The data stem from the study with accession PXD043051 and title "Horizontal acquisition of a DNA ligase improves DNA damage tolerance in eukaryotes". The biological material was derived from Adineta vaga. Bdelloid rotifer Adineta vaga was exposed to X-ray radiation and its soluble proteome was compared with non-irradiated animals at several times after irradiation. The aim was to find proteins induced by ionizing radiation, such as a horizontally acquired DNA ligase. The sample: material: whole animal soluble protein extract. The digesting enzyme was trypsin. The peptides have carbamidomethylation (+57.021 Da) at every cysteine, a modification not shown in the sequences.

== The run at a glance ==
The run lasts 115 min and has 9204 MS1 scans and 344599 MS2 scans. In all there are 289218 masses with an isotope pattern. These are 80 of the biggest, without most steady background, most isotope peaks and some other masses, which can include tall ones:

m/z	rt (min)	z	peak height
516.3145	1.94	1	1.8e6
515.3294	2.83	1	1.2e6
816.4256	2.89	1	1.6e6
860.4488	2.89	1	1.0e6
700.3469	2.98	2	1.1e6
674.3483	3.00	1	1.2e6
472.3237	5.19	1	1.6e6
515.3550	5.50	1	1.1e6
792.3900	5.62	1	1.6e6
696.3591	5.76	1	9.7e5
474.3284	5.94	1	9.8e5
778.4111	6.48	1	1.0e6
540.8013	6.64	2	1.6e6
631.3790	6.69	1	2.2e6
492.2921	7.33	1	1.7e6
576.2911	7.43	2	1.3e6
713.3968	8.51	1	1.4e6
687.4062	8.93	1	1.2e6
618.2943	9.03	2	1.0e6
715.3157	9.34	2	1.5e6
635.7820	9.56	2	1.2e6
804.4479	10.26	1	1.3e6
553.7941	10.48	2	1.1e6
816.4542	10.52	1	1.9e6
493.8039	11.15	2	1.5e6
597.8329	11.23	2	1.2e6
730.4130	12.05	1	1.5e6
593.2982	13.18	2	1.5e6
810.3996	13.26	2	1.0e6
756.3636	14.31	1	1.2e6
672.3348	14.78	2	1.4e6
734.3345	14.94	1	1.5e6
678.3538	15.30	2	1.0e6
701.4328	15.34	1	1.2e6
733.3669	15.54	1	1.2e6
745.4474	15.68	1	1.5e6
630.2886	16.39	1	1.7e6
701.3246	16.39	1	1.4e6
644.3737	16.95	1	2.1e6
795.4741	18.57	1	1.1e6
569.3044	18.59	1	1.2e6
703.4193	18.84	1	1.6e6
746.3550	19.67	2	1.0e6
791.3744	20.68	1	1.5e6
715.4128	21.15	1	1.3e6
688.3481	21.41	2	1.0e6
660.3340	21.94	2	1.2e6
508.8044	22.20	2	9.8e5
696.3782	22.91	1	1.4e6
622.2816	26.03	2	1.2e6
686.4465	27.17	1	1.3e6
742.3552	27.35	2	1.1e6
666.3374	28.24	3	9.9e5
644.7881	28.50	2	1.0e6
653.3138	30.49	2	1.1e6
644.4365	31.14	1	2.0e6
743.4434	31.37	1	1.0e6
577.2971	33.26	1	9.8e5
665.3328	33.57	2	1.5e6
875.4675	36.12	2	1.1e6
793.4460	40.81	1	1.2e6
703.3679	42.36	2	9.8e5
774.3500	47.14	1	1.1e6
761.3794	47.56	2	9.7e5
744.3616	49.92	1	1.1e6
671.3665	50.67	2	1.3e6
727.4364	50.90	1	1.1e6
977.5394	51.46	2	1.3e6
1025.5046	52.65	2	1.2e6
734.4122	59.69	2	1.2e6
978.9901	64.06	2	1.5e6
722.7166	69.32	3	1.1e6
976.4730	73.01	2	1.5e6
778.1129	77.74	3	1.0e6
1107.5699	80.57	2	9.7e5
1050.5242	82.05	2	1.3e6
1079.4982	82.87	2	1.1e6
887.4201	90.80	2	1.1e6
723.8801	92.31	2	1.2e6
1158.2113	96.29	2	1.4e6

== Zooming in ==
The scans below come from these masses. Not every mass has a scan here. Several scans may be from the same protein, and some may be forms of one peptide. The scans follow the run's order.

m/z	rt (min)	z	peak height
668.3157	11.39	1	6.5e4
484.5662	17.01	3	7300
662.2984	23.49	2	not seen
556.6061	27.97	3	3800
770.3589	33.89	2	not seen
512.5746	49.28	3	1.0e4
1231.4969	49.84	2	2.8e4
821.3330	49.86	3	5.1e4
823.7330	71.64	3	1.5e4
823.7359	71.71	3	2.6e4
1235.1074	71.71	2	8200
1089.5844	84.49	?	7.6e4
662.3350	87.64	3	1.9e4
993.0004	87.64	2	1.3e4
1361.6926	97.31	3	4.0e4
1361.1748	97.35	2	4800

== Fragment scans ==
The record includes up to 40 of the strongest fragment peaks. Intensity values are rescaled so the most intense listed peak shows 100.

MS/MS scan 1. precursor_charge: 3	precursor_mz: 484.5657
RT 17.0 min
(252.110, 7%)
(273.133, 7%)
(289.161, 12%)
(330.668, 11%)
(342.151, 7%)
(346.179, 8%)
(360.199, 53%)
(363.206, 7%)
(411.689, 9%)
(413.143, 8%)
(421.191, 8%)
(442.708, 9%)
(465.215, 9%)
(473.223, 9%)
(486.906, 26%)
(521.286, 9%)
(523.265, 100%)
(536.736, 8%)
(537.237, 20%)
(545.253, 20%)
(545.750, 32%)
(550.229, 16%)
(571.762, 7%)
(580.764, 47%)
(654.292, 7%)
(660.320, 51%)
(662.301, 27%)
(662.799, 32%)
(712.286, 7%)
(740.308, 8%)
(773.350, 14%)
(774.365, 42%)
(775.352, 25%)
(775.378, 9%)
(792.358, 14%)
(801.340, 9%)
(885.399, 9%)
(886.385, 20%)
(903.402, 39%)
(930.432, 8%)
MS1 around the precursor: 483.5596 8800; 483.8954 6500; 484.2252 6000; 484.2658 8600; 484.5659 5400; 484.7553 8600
Suggested sequence: KYAWENHYAGGR - 99%
From: SGNH hydrolase-type esterase domain-containing protein (EDS130_LOCUS18674, A0A814M8Q7, Adineta ricciae)
Ions assigned: 289.161 y3, 360.199 y4, 523.265 y5, 660.320 y6, 330.668 y6++, 774.365 y7, 903.402 y8, 545.253 y9++, 580.764 y10++, 662.301 y11++, 363.206 b3, 792.358 b6, 465.215 b7++, 885.399 y8-H2O, 886.385 y8-NH3, 536.736 y9-NH3++, 571.762 y10-H2O++, 346.179 b3-NH3, 775.352 b6-NH3, 252.110 NH internal, 550.229 YAWE internal, 662.799 y11++ isotope

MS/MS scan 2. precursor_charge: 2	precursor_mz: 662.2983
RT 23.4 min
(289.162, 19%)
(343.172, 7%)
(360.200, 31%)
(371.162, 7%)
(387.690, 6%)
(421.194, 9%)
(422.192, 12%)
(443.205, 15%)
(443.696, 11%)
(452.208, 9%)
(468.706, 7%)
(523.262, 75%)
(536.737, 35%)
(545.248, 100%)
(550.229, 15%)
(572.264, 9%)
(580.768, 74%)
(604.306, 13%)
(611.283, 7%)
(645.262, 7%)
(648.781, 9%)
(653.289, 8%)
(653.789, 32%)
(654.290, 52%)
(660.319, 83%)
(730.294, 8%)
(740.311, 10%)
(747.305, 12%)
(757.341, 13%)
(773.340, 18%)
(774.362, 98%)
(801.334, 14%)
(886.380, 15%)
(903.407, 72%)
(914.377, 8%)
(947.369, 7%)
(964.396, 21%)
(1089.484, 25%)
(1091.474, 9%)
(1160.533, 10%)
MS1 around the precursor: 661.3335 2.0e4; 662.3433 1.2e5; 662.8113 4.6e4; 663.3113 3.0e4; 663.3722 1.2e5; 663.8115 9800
Relative to scan 1, the neutral mass is about 128.09 Da lighter. Shared peaks include scan 1's y3, y4, y5, y6, y7, y8, y9++ and y10++.
Suggested sequence: YAWENHYAGGR - 99%
From: SGNH hydrolase-type esterase domain-containing protein (EDS130_LOCUS18674, A0A814M8Q7, Adineta ricciae)
Ions assigned: 289.162 y3, 360.200 y4, 523.262 y5, 660.319 y6, 774.362 y7, 387.690 y7++, 903.407 y8, 452.208 y8++, 1089.484 y9, 545.248 y9++, 1160.533 y10, 580.768 y10++, 421.194 b3, 550.229 b4, 801.334 b6, 964.396 b7, 343.172 y4-NH3, 757.341 y7-NH3, 886.380 y8-NH3, 443.205 y8-H2O++, 443.696 y8-NH3++, 536.737 y9-NH3++, 947.369 b7-NH3, 773.340 a6, 653.289 p-H2O++, 653.789 p-NH3++

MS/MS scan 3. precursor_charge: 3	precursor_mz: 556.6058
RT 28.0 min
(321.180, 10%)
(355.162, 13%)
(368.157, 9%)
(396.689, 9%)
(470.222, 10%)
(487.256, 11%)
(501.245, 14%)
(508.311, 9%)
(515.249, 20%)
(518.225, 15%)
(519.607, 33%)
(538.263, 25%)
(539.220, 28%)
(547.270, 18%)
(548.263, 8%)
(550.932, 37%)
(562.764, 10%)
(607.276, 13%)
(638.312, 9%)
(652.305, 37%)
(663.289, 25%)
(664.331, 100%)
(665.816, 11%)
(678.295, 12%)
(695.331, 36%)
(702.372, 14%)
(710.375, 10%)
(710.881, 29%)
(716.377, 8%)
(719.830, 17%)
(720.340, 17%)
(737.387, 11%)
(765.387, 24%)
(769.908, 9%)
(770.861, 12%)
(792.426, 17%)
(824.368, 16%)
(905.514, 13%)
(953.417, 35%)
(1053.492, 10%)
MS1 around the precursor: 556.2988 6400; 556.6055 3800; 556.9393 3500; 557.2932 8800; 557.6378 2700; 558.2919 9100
Suggested sequence: KTLSDAVEEGHYYR - 99%
From: a variant or close relative of SGNH hydrolase-type esterase domain-containing protein (EDS130_LOCUS18674, A0A814M8Q7, Adineta ricciae)
Ions assigned: 501.245 y3, 638.312 y4, 695.331 y5, 824.368 y6, 953.417 y7, 663.289 y11++, 719.830 y12++, 665.816 b12++, 678.295 y5-NH3, 518.225 y8-NH3++, 550.932 p-NH3+++

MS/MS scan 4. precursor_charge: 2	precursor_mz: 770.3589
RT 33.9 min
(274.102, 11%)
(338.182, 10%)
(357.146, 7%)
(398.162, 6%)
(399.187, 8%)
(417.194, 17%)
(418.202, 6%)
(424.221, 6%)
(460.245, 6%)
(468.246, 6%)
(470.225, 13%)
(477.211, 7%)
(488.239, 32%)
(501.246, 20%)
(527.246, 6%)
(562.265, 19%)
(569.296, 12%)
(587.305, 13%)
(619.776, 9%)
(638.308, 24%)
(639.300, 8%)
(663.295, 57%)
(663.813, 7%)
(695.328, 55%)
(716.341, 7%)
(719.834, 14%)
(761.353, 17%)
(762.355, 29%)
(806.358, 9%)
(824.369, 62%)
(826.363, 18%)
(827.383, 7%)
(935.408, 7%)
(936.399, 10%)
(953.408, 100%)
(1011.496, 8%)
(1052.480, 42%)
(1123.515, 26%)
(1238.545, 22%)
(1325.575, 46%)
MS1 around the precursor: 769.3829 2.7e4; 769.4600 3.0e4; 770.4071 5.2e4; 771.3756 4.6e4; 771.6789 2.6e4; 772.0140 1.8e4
Against scan 3, the neutral mass is about 128.09 Da lighter. Recurring here: that scan's y3, y4, y5, y6, y7, y11++ and y12++.
Suggested sequence: TLSDAVEEGHYYR - 99%
From: SGNH hydrolase-type esterase domain-containing protein (EDS130_LOCUS18674, A0A814M8Q7, Adineta ricciae)
Ions assigned: 338.182 y2, 501.246 y3, 638.308 y4, 695.328 y5, 824.369 y6, 953.408 y7, 477.211 y7++, 1052.480 y8, 1123.515 y9, 562.265 y9++, 1238.545 y10, 619.776 y10++, 1325.575 y11, 663.295 y11++, 719.834 y12++, 417.194 b4, 488.239 b5, 587.305 b6, 716.341 b7, 806.358 y6-H2O, 935.408 y7-H2O, 936.399 y7-NH3, 399.187 b4-H2O, 470.225 b5-H2O, 569.296 b6-H2O, 827.383 b8-H2O, 761.353 p-H2O++, 274.102 SDA internal

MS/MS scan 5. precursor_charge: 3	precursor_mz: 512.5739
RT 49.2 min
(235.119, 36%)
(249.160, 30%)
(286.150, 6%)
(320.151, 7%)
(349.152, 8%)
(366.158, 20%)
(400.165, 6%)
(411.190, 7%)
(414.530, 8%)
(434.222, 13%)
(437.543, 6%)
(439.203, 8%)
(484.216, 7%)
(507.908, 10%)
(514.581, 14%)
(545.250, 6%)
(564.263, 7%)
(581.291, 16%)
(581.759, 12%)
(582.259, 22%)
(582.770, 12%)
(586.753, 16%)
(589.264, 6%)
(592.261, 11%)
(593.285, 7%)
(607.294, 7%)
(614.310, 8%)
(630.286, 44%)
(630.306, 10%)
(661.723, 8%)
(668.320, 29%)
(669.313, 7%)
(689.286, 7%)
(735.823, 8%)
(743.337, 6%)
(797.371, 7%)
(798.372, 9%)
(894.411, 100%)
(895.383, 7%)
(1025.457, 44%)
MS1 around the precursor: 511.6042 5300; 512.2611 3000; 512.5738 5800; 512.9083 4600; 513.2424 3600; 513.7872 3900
Suggested sequence: YIPHMPESFQMR - 99%
From: a variant or close relative of Sodefrin repeats A (B3G3Z6, Adineta vaga)
Ions assigned: 434.222 y3, 581.291 y4, 668.320 y5, 797.371 y6, 894.411 y7, 1025.457 y8, 581.759 y9++, 630.286 y10++, 564.263 y4-NH3, 439.203 y7-NH3++, 249.160 a2, 235.119 PH internal, 366.158 PHM internal, 589.264 PESFQ internal, 592.261 PHMPE internal

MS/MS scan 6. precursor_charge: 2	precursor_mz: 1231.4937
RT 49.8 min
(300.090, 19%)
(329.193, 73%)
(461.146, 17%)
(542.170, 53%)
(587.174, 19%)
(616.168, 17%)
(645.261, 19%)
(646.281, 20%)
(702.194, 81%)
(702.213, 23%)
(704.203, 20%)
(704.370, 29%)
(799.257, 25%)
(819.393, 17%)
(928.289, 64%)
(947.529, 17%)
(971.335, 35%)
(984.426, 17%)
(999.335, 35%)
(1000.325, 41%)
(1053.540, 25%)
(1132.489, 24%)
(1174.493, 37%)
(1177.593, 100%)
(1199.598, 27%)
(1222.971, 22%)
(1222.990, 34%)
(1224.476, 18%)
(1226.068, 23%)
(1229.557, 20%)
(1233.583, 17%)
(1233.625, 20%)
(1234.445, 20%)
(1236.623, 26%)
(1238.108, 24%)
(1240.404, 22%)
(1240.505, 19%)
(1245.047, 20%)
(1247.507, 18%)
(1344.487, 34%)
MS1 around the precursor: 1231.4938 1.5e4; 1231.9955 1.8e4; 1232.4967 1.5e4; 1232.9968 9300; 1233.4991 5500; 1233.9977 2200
Suggested sequence: DCHECPEAPQCGTTDFLDPGR - 90%
From: a variant or close relative of Sodefrin repeats A (B3G3Z6, Adineta vaga)
Ions assigned: 329.193 y3, 704.370 y6, 819.393 y7, 542.170 b4, 702.194 b5, 799.257 b6, 928.289 b7, 999.335 b8, 971.335 a8, 1222.971 p-NH3++, 645.261 PQCGTT internal

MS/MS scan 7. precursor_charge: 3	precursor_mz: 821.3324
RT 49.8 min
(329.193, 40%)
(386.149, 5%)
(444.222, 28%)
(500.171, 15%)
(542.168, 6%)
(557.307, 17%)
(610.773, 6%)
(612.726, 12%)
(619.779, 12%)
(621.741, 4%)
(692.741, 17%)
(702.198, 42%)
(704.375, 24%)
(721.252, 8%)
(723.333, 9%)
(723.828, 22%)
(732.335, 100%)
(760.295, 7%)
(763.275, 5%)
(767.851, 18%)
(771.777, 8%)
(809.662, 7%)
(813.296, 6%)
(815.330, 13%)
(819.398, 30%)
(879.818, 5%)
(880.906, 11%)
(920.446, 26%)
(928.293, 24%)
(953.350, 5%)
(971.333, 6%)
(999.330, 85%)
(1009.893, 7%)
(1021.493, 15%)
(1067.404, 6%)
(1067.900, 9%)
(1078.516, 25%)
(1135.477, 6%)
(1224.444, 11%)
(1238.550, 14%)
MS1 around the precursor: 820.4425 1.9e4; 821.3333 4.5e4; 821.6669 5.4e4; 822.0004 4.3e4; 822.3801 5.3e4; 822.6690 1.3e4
Same neutral mass as scan 6, at another charge and at about the same time. The peaks in common include that scan's b4, b5, b7, b8, y3, y6 and y7.
Suggested sequence: DCHECPEAPQCGTTDFLDPGR - 99%
From: a variant or close relative of Sodefrin repeats A (B3G3Z6, Adineta vaga)
Ions assigned: 329.193 y3, 444.222 y4, 557.307 y5, 704.375 y6, 819.398 y7, 920.446 y8, 1021.493 y9, 1078.516 y10, 1238.550 y11, 619.779 y11++, 732.335 y13++, 767.851 y14++, 880.906 y16++, 542.168 b4, 702.198 b5, 928.293 b7, 999.330 b8, 500.171 b8++, 1224.444 b10, 612.726 b10++, 692.741 b11++, 721.252 b12++, 771.777 b13++, 879.818 b15++, 953.350 b16++, 1009.893 b17++, 1067.404 b18++, 610.773 y11-H2O++, 723.333 y13-H2O++, 723.828 y13-NH3++, 813.296 b14-H2O++, 971.333 a8, 815.330 p-H2O+++, 386.149 PQC internal, 1067.900 b18++ isotope

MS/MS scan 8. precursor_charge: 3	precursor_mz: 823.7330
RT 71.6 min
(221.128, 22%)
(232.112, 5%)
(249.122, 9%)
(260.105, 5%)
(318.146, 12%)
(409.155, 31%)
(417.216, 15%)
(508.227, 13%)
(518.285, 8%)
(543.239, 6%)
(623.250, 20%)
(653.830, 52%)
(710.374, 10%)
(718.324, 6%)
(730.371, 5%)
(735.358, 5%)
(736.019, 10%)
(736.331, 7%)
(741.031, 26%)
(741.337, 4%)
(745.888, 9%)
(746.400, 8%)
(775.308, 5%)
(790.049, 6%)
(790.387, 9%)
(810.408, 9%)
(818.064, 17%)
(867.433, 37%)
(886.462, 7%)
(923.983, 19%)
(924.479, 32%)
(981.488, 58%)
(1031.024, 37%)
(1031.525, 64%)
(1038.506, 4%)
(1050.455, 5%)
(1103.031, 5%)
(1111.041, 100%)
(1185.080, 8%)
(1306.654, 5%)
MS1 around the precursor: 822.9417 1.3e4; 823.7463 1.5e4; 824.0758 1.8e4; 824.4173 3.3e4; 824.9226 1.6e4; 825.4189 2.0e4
Suggested sequence: TFCVDINEAIPWHRPDLEQ(+0.98)K - 95%
From: SGNH hydrolase-type esterase domain-containing protein (EDS130_LOCUS18674, A0A814M8Q7, Adineta ricciae)
Ions assigned: 518.285 y4, 730.371 y6, 886.462 y7, 1306.654 y10, 653.830 y10++, 710.374 y11++, 745.888 y12++, 810.408 y13++, 867.433 y14++, 923.983 y15++, 981.488 y16++, 1031.024 y17++, 1111.041 y18++, 741.031 y18+++, 790.049 y19+++, 249.122 b2, 409.155 b3, 508.227 b4, 623.250 b5, 736.331 b6, 1050.455 b9, 718.324 b6-H2O, 221.128 a2, 818.064 p-NH3+++, 232.112 CV-CO internal, 260.105 CV internal, 790.387 y19+++ isotope, 924.479 y15++ isotope, 1031.525 y17++ isotope

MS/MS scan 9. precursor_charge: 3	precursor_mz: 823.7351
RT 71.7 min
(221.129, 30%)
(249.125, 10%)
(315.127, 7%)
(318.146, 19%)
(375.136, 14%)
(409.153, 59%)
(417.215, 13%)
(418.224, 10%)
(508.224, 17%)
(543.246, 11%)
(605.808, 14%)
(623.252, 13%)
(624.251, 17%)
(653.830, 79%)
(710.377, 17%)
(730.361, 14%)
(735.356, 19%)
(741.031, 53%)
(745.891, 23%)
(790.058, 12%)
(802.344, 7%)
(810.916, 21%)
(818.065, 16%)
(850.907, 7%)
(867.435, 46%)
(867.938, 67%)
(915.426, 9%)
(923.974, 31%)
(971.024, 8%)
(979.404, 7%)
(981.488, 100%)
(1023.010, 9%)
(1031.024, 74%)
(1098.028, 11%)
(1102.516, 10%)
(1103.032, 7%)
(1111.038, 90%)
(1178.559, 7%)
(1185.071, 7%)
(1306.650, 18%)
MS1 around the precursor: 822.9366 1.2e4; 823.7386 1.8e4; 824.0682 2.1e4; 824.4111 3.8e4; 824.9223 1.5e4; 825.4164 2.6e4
The same precursor as scan 8 and at about the same time. Recurring here: that scan's y11++, y12++, y14++, y15++, y16++, y17++, y18++ and y18+++.
Suggested sequence: TFCVDINEAIPWHRPDLEQ(+0.98)K - 80%; or none of these - 20%
From: SGNH hydrolase-type esterase domain-containing protein (EDS130_LOCUS18674, A0A814M8Q7, Adineta ricciae), if the peptide is right
Ions assigned: 730.361 y6, 1306.650 y10, 653.830 y10++, 710.377 y11++, 745.891 y12++, 867.435 y14++, 923.974 y15++, 981.488 y16++, 1031.024 y17++, 1111.038 y18++, 741.031 y18+++, 249.125 b2, 409.153 b3, 508.224 b4, 623.252 b5, 1102.516 y18-NH3++, 221.129 a2, 818.065 p-NH3+++, 315.127 NEA internal, 375.136 CVD internal, 867.938 y14++ isotope

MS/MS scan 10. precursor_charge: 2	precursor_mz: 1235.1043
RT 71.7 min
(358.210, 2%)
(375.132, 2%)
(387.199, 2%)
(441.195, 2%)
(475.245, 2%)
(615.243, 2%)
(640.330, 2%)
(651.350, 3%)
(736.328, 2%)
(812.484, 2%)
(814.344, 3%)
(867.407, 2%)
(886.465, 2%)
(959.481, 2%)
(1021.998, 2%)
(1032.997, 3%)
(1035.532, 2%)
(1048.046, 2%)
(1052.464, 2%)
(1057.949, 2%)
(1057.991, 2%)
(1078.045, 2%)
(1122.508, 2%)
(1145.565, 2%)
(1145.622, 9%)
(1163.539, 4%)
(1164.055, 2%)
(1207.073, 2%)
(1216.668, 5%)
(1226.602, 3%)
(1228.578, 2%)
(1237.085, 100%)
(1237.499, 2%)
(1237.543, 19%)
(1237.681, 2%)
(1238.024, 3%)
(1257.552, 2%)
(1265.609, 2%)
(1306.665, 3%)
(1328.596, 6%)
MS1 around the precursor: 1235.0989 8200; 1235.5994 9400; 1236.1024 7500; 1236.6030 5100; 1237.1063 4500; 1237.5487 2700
Suggested sequence: TFCVDINEAIPWHRPDLEQ(+0.98)K - 25%; or none of these - 75%
From: SGNH hydrolase-type esterase domain-containing protein (EDS130_LOCUS18674, A0A814M8Q7, Adineta ricciae), if the peptide is right
Ions assigned: 886.465 y7, 1306.665 y10, 736.328 b6, 1163.539 b10, 1032.997 b17++, 1226.602 p-NH3++

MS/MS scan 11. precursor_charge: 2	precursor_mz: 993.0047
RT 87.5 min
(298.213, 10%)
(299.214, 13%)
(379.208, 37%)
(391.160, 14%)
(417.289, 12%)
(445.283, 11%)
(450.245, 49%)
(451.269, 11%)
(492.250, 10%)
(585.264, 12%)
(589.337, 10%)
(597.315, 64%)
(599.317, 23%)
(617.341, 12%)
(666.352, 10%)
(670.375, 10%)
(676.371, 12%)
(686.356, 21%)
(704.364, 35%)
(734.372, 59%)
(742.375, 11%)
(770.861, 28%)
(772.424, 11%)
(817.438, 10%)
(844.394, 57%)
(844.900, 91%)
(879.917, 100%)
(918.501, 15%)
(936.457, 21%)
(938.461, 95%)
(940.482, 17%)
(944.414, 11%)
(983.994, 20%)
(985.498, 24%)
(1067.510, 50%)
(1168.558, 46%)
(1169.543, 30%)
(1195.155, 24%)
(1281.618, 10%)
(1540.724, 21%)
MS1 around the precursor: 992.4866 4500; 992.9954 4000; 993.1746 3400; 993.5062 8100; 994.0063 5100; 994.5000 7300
Suggested sequence: ILAFGDSITEGFHFAGFR - 65%; or ILAFGDSLTEGFHFAGFR - 30%
Mass alone cannot separate the I and L versions.
From: SGNH hydrolase-type esterase domain-containing protein (EDS130_LOCUS18674, A0A814M8Q7, Adineta ricciae)
Ions assigned for the leading candidate: 379.208 y3, 450.245 y4, 597.315 y5, 734.372 y6, 938.461 y8, 1067.510 y9, 1168.558 y10, 1281.618 y11, 1540.724 y14, 770.861 y14++, 844.394 y15++, 879.917 y16++, 936.457 y17++, 298.213 b3, 445.283 b4, 617.341 b6, 704.364 b7, 817.438 b8, 918.501 b9, 599.317 b6-H2O, 686.356 b7-H2O, 417.289 a4, 589.337 a6, 676.371 a7, 983.994 p-H2O++, 391.160 AFGD internal, 844.900 y15++ isotope

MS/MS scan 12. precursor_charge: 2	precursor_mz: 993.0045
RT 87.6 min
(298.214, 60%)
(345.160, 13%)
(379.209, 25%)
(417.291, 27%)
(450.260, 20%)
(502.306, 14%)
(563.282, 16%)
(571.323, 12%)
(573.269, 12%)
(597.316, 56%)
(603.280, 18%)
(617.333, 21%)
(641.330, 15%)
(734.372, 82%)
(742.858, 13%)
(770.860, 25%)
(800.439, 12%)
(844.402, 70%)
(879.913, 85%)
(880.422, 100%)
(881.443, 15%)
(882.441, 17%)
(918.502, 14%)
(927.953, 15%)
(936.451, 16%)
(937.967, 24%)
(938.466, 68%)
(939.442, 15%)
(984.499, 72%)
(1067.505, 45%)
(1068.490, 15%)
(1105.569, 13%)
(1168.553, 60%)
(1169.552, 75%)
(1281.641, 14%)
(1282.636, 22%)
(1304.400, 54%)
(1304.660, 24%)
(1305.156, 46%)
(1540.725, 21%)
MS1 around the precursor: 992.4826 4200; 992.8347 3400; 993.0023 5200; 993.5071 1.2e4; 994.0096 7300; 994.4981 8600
Suggested sequence: ILAFGDSITEGFHFAGFR - 65%; or ILAFGDSLTEGFHFAGFR - 30%
Mass alone cannot separate the I and L versions.
From: SGNH hydrolase-type esterase domain-containing protein (EDS130_LOCUS18674, A0A814M8Q7, Adineta ricciae)
Ions assigned for the leading candidate: 379.209 y3, 597.316 y5, 734.372 y6, 881.443 y7, 938.466 y8, 1067.505 y9, 1168.553 y10, 1281.641 y11, 641.330 y11++, 1540.725 y14, 770.860 y14++, 844.402 y15++, 879.913 y16++, 936.451 y17++, 298.214 b3, 502.306 b5, 617.333 b6, 918.502 b9, 927.953 y17-NH3++, 984.499 p-NH3++, 880.422 y16++ isotope, 882.441 y7 isotope, 1169.552 y10 isotope, 1282.636 y11 isotope

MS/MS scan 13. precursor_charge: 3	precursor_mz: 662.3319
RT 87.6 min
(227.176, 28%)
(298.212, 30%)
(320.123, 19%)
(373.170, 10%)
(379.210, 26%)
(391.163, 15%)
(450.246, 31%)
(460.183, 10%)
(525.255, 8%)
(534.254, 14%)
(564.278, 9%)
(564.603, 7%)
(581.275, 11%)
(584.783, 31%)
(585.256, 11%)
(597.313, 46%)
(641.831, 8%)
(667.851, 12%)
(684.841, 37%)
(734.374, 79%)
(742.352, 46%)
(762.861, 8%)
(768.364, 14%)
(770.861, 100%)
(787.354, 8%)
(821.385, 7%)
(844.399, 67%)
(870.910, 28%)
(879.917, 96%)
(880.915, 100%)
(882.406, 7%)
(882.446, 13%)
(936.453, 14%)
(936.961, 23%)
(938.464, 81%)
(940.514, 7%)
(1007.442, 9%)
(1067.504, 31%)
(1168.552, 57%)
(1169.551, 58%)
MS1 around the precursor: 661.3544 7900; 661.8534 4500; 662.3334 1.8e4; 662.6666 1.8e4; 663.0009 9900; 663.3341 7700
Suggested sequence: ILAFGDSITEGFHFAGFR - 65%; or ILAFGDSLTEGFHFAGFR - 30%
Mass alone cannot separate the I and L versions.
From: SGNH hydrolase-type esterase domain-containing protein (EDS130_LOCUS18674, A0A814M8Q7, Adineta ricciae)
Ions assigned for the leading candidate: 379.210 y3, 450.246 y4, 597.313 y5, 734.374 y6, 938.464 y8, 1067.504 y9, 534.254 y9++, 1168.552 y10, 584.783 y10++, 684.841 y12++, 742.352 y13++, 770.861 y14++, 844.399 y15++, 879.917 y16++, 936.453 y17++, 227.176 b2, 298.212 b3, 525.255 y9-H2O++, 870.910 y16-H2O++, 320.123 FGD internal, 373.170 GDSI internal, 391.163 AFGD internal, 936.961 y17++ isotope, 1169.551 y10 isotope

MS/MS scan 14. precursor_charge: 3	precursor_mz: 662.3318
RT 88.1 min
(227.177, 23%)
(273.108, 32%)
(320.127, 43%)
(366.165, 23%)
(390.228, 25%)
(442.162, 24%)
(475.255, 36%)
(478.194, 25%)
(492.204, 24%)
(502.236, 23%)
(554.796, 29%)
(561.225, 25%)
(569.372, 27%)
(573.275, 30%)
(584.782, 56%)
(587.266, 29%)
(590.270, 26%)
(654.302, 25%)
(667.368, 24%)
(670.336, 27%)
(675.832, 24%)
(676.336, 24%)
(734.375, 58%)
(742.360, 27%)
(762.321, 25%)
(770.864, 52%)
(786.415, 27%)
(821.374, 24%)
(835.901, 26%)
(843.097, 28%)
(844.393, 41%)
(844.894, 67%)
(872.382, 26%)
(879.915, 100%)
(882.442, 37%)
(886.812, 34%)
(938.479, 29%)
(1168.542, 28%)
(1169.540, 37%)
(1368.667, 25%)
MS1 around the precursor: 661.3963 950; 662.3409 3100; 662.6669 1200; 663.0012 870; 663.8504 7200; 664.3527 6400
Suggested sequence: ILAFGDSITEGFHFAGFR - 60%; or ILAFGDSLTEGFHFAGFR - 30%
Mass alone cannot separate the I and L versions.
From: SGNH hydrolase-type esterase domain-containing protein (EDS130_LOCUS18674, A0A814M8Q7, Adineta ricciae)
Ions assigned for the leading candidate: 734.375 y6, 938.479 y8, 1168.542 y10, 584.782 y10++, 1368.667 y12, 742.360 y13++, 770.864 y14++, 844.393 y15++, 879.915 y16++, 227.177 b2, 675.832 y12-H2O++, 676.336 y12-NH3++, 320.127 FGD internal, 844.894 y15++ isotope, 1169.540 y10 isotope

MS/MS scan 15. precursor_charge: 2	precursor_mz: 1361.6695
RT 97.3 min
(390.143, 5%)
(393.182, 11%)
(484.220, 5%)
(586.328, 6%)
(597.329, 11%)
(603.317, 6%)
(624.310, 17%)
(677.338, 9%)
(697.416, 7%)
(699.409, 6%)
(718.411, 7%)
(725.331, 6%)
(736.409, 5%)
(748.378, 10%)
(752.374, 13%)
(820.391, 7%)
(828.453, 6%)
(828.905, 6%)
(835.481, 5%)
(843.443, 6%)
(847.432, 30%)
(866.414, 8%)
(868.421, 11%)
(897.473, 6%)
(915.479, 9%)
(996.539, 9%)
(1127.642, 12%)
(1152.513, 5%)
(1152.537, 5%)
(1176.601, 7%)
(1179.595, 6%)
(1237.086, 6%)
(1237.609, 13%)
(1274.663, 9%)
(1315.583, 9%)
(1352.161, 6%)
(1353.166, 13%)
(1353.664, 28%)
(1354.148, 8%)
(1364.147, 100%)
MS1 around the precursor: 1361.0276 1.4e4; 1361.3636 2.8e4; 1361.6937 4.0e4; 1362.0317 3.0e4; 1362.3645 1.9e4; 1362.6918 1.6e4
Suggested sequence: TFPYLLVEESIIYSDTTAQWSTR at M+2 - 60%; or none of these - 40%
From: a variant or close relative of Sodefrin repeats A (B3G3Z6, Adineta vaga), if the peptide is right
Ions assigned: 677.338 y5, 748.378 y6, 1152.537 y10, 1315.583 y11, 1179.595 b10, 1274.663 b11-H2O, 1352.161 p-NH3++

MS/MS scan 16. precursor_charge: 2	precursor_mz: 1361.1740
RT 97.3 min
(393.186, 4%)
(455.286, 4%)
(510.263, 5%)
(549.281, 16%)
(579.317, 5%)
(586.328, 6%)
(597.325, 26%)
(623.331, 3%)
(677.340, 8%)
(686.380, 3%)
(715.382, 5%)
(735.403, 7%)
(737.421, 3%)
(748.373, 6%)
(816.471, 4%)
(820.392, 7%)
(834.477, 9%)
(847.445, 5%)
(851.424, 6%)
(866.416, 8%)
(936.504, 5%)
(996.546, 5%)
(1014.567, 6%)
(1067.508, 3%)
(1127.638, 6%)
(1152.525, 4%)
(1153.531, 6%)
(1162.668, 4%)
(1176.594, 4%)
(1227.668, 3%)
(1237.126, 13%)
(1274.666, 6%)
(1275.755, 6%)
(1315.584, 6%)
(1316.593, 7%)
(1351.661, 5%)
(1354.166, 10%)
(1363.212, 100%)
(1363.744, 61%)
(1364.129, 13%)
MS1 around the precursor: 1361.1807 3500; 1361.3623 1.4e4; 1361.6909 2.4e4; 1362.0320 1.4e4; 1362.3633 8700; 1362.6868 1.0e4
Suggested sequence: TFPYLLVEESIIYSDTTAQWSTR at M+1 - 90%
From: a variant or close relative of Sodefrin repeats A (B3G3Z6, Adineta vaga)
Ions assigned: 549.281 y4, 677.340 y5, 748.373 y6, 1152.525 y10, 1315.584 y11, 735.403 b6, 834.477 b7, 816.471 b7-H2O, 1274.666 b11-H2O, 1351.661 p-H2O++, 1153.531 y10 isotope, 1316.593 y11 isotope

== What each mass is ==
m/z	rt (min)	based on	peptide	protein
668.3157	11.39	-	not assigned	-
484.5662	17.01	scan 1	KYAWENHYAGGR	SGNH hydrolase-type esterase domain-containing protein (A0A814M8Q7)
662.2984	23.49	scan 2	YAWENHYAGGR	SGNH hydrolase-type esterase domain-containing protein (A0A814M8Q7)
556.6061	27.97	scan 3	KTLSDAVEEGHYYR	a variant or close relative of SGNH hydrolase-type esterase domain-containing protein (A0A814M8Q7)
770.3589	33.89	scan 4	TLSDAVEEGHYYR	SGNH hydrolase-type esterase domain-containing protein (A0A814M8Q7)
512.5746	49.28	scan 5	YIPHMPESFQMR	a variant or close relative of Sodefrin repeats A (B3G3Z6)
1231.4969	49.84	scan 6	DCHECPEAPQCGTTDFLDPGR	a variant or close relative of Sodefrin repeats A (B3G3Z6)
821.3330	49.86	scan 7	DCHECPEAPQCGTTDFLDPGR	a variant or close relative of Sodefrin repeats A (B3G3Z6)
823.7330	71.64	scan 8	TFCVDINEAIPWHRPDLEQ(+0.98)K	SGNH hydrolase-type esterase domain-containing protein (A0A814M8Q7)
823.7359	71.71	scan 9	TFCVDINEAIPWHRPDLEQ(+0.98)K (uncertain)	SGNH hydrolase-type esterase domain-containing protein (A0A814M8Q7), if the peptide is right
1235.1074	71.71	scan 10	TFCVDINEAIPWHRPDLEQ(+0.98)K (only a guess)	SGNH hydrolase-type esterase domain-containing protein (A0A814M8Q7), if the peptide is right
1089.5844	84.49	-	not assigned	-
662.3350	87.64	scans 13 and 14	ILAFGDSITEGFHFAGFR (I or L uncertain)	SGNH hydrolase-type esterase domain-containing protein (A0A814M8Q7)
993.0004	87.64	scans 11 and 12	ILAFGDSITEGFHFAGFR (I or L uncertain)	SGNH hydrolase-type esterase domain-containing protein (A0A814M8Q7)
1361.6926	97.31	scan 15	TFPYLLVEESIIYSDTTAQWSTR at M+2 (uncertain)	a variant or close relative of Sodefrin repeats A (B3G3Z6), if the peptide is right
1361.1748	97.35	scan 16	TFPYLLVEESIIYSDTTAQWSTR at M+1	a variant or close relative of Sodefrin repeats A (B3G3Z6)

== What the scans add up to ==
- Scans 1, 2, 3, 4, 8, 11, 12, 13 and 14: 6 peptides of SGNH hydrolase-type esterase domain-containing protein (EDS130_LOCUS18674, A0A814M8Q7, Adineta ricciae) or of its close relatives. Scans 9 and 10 may belong here too.
- Scans 5, 6, 7 and 16: 3 peptides of Sodefrin repeats A (B3G3Z6, Adineta vaga) or of its close relatives. Scan 15 may belong here too.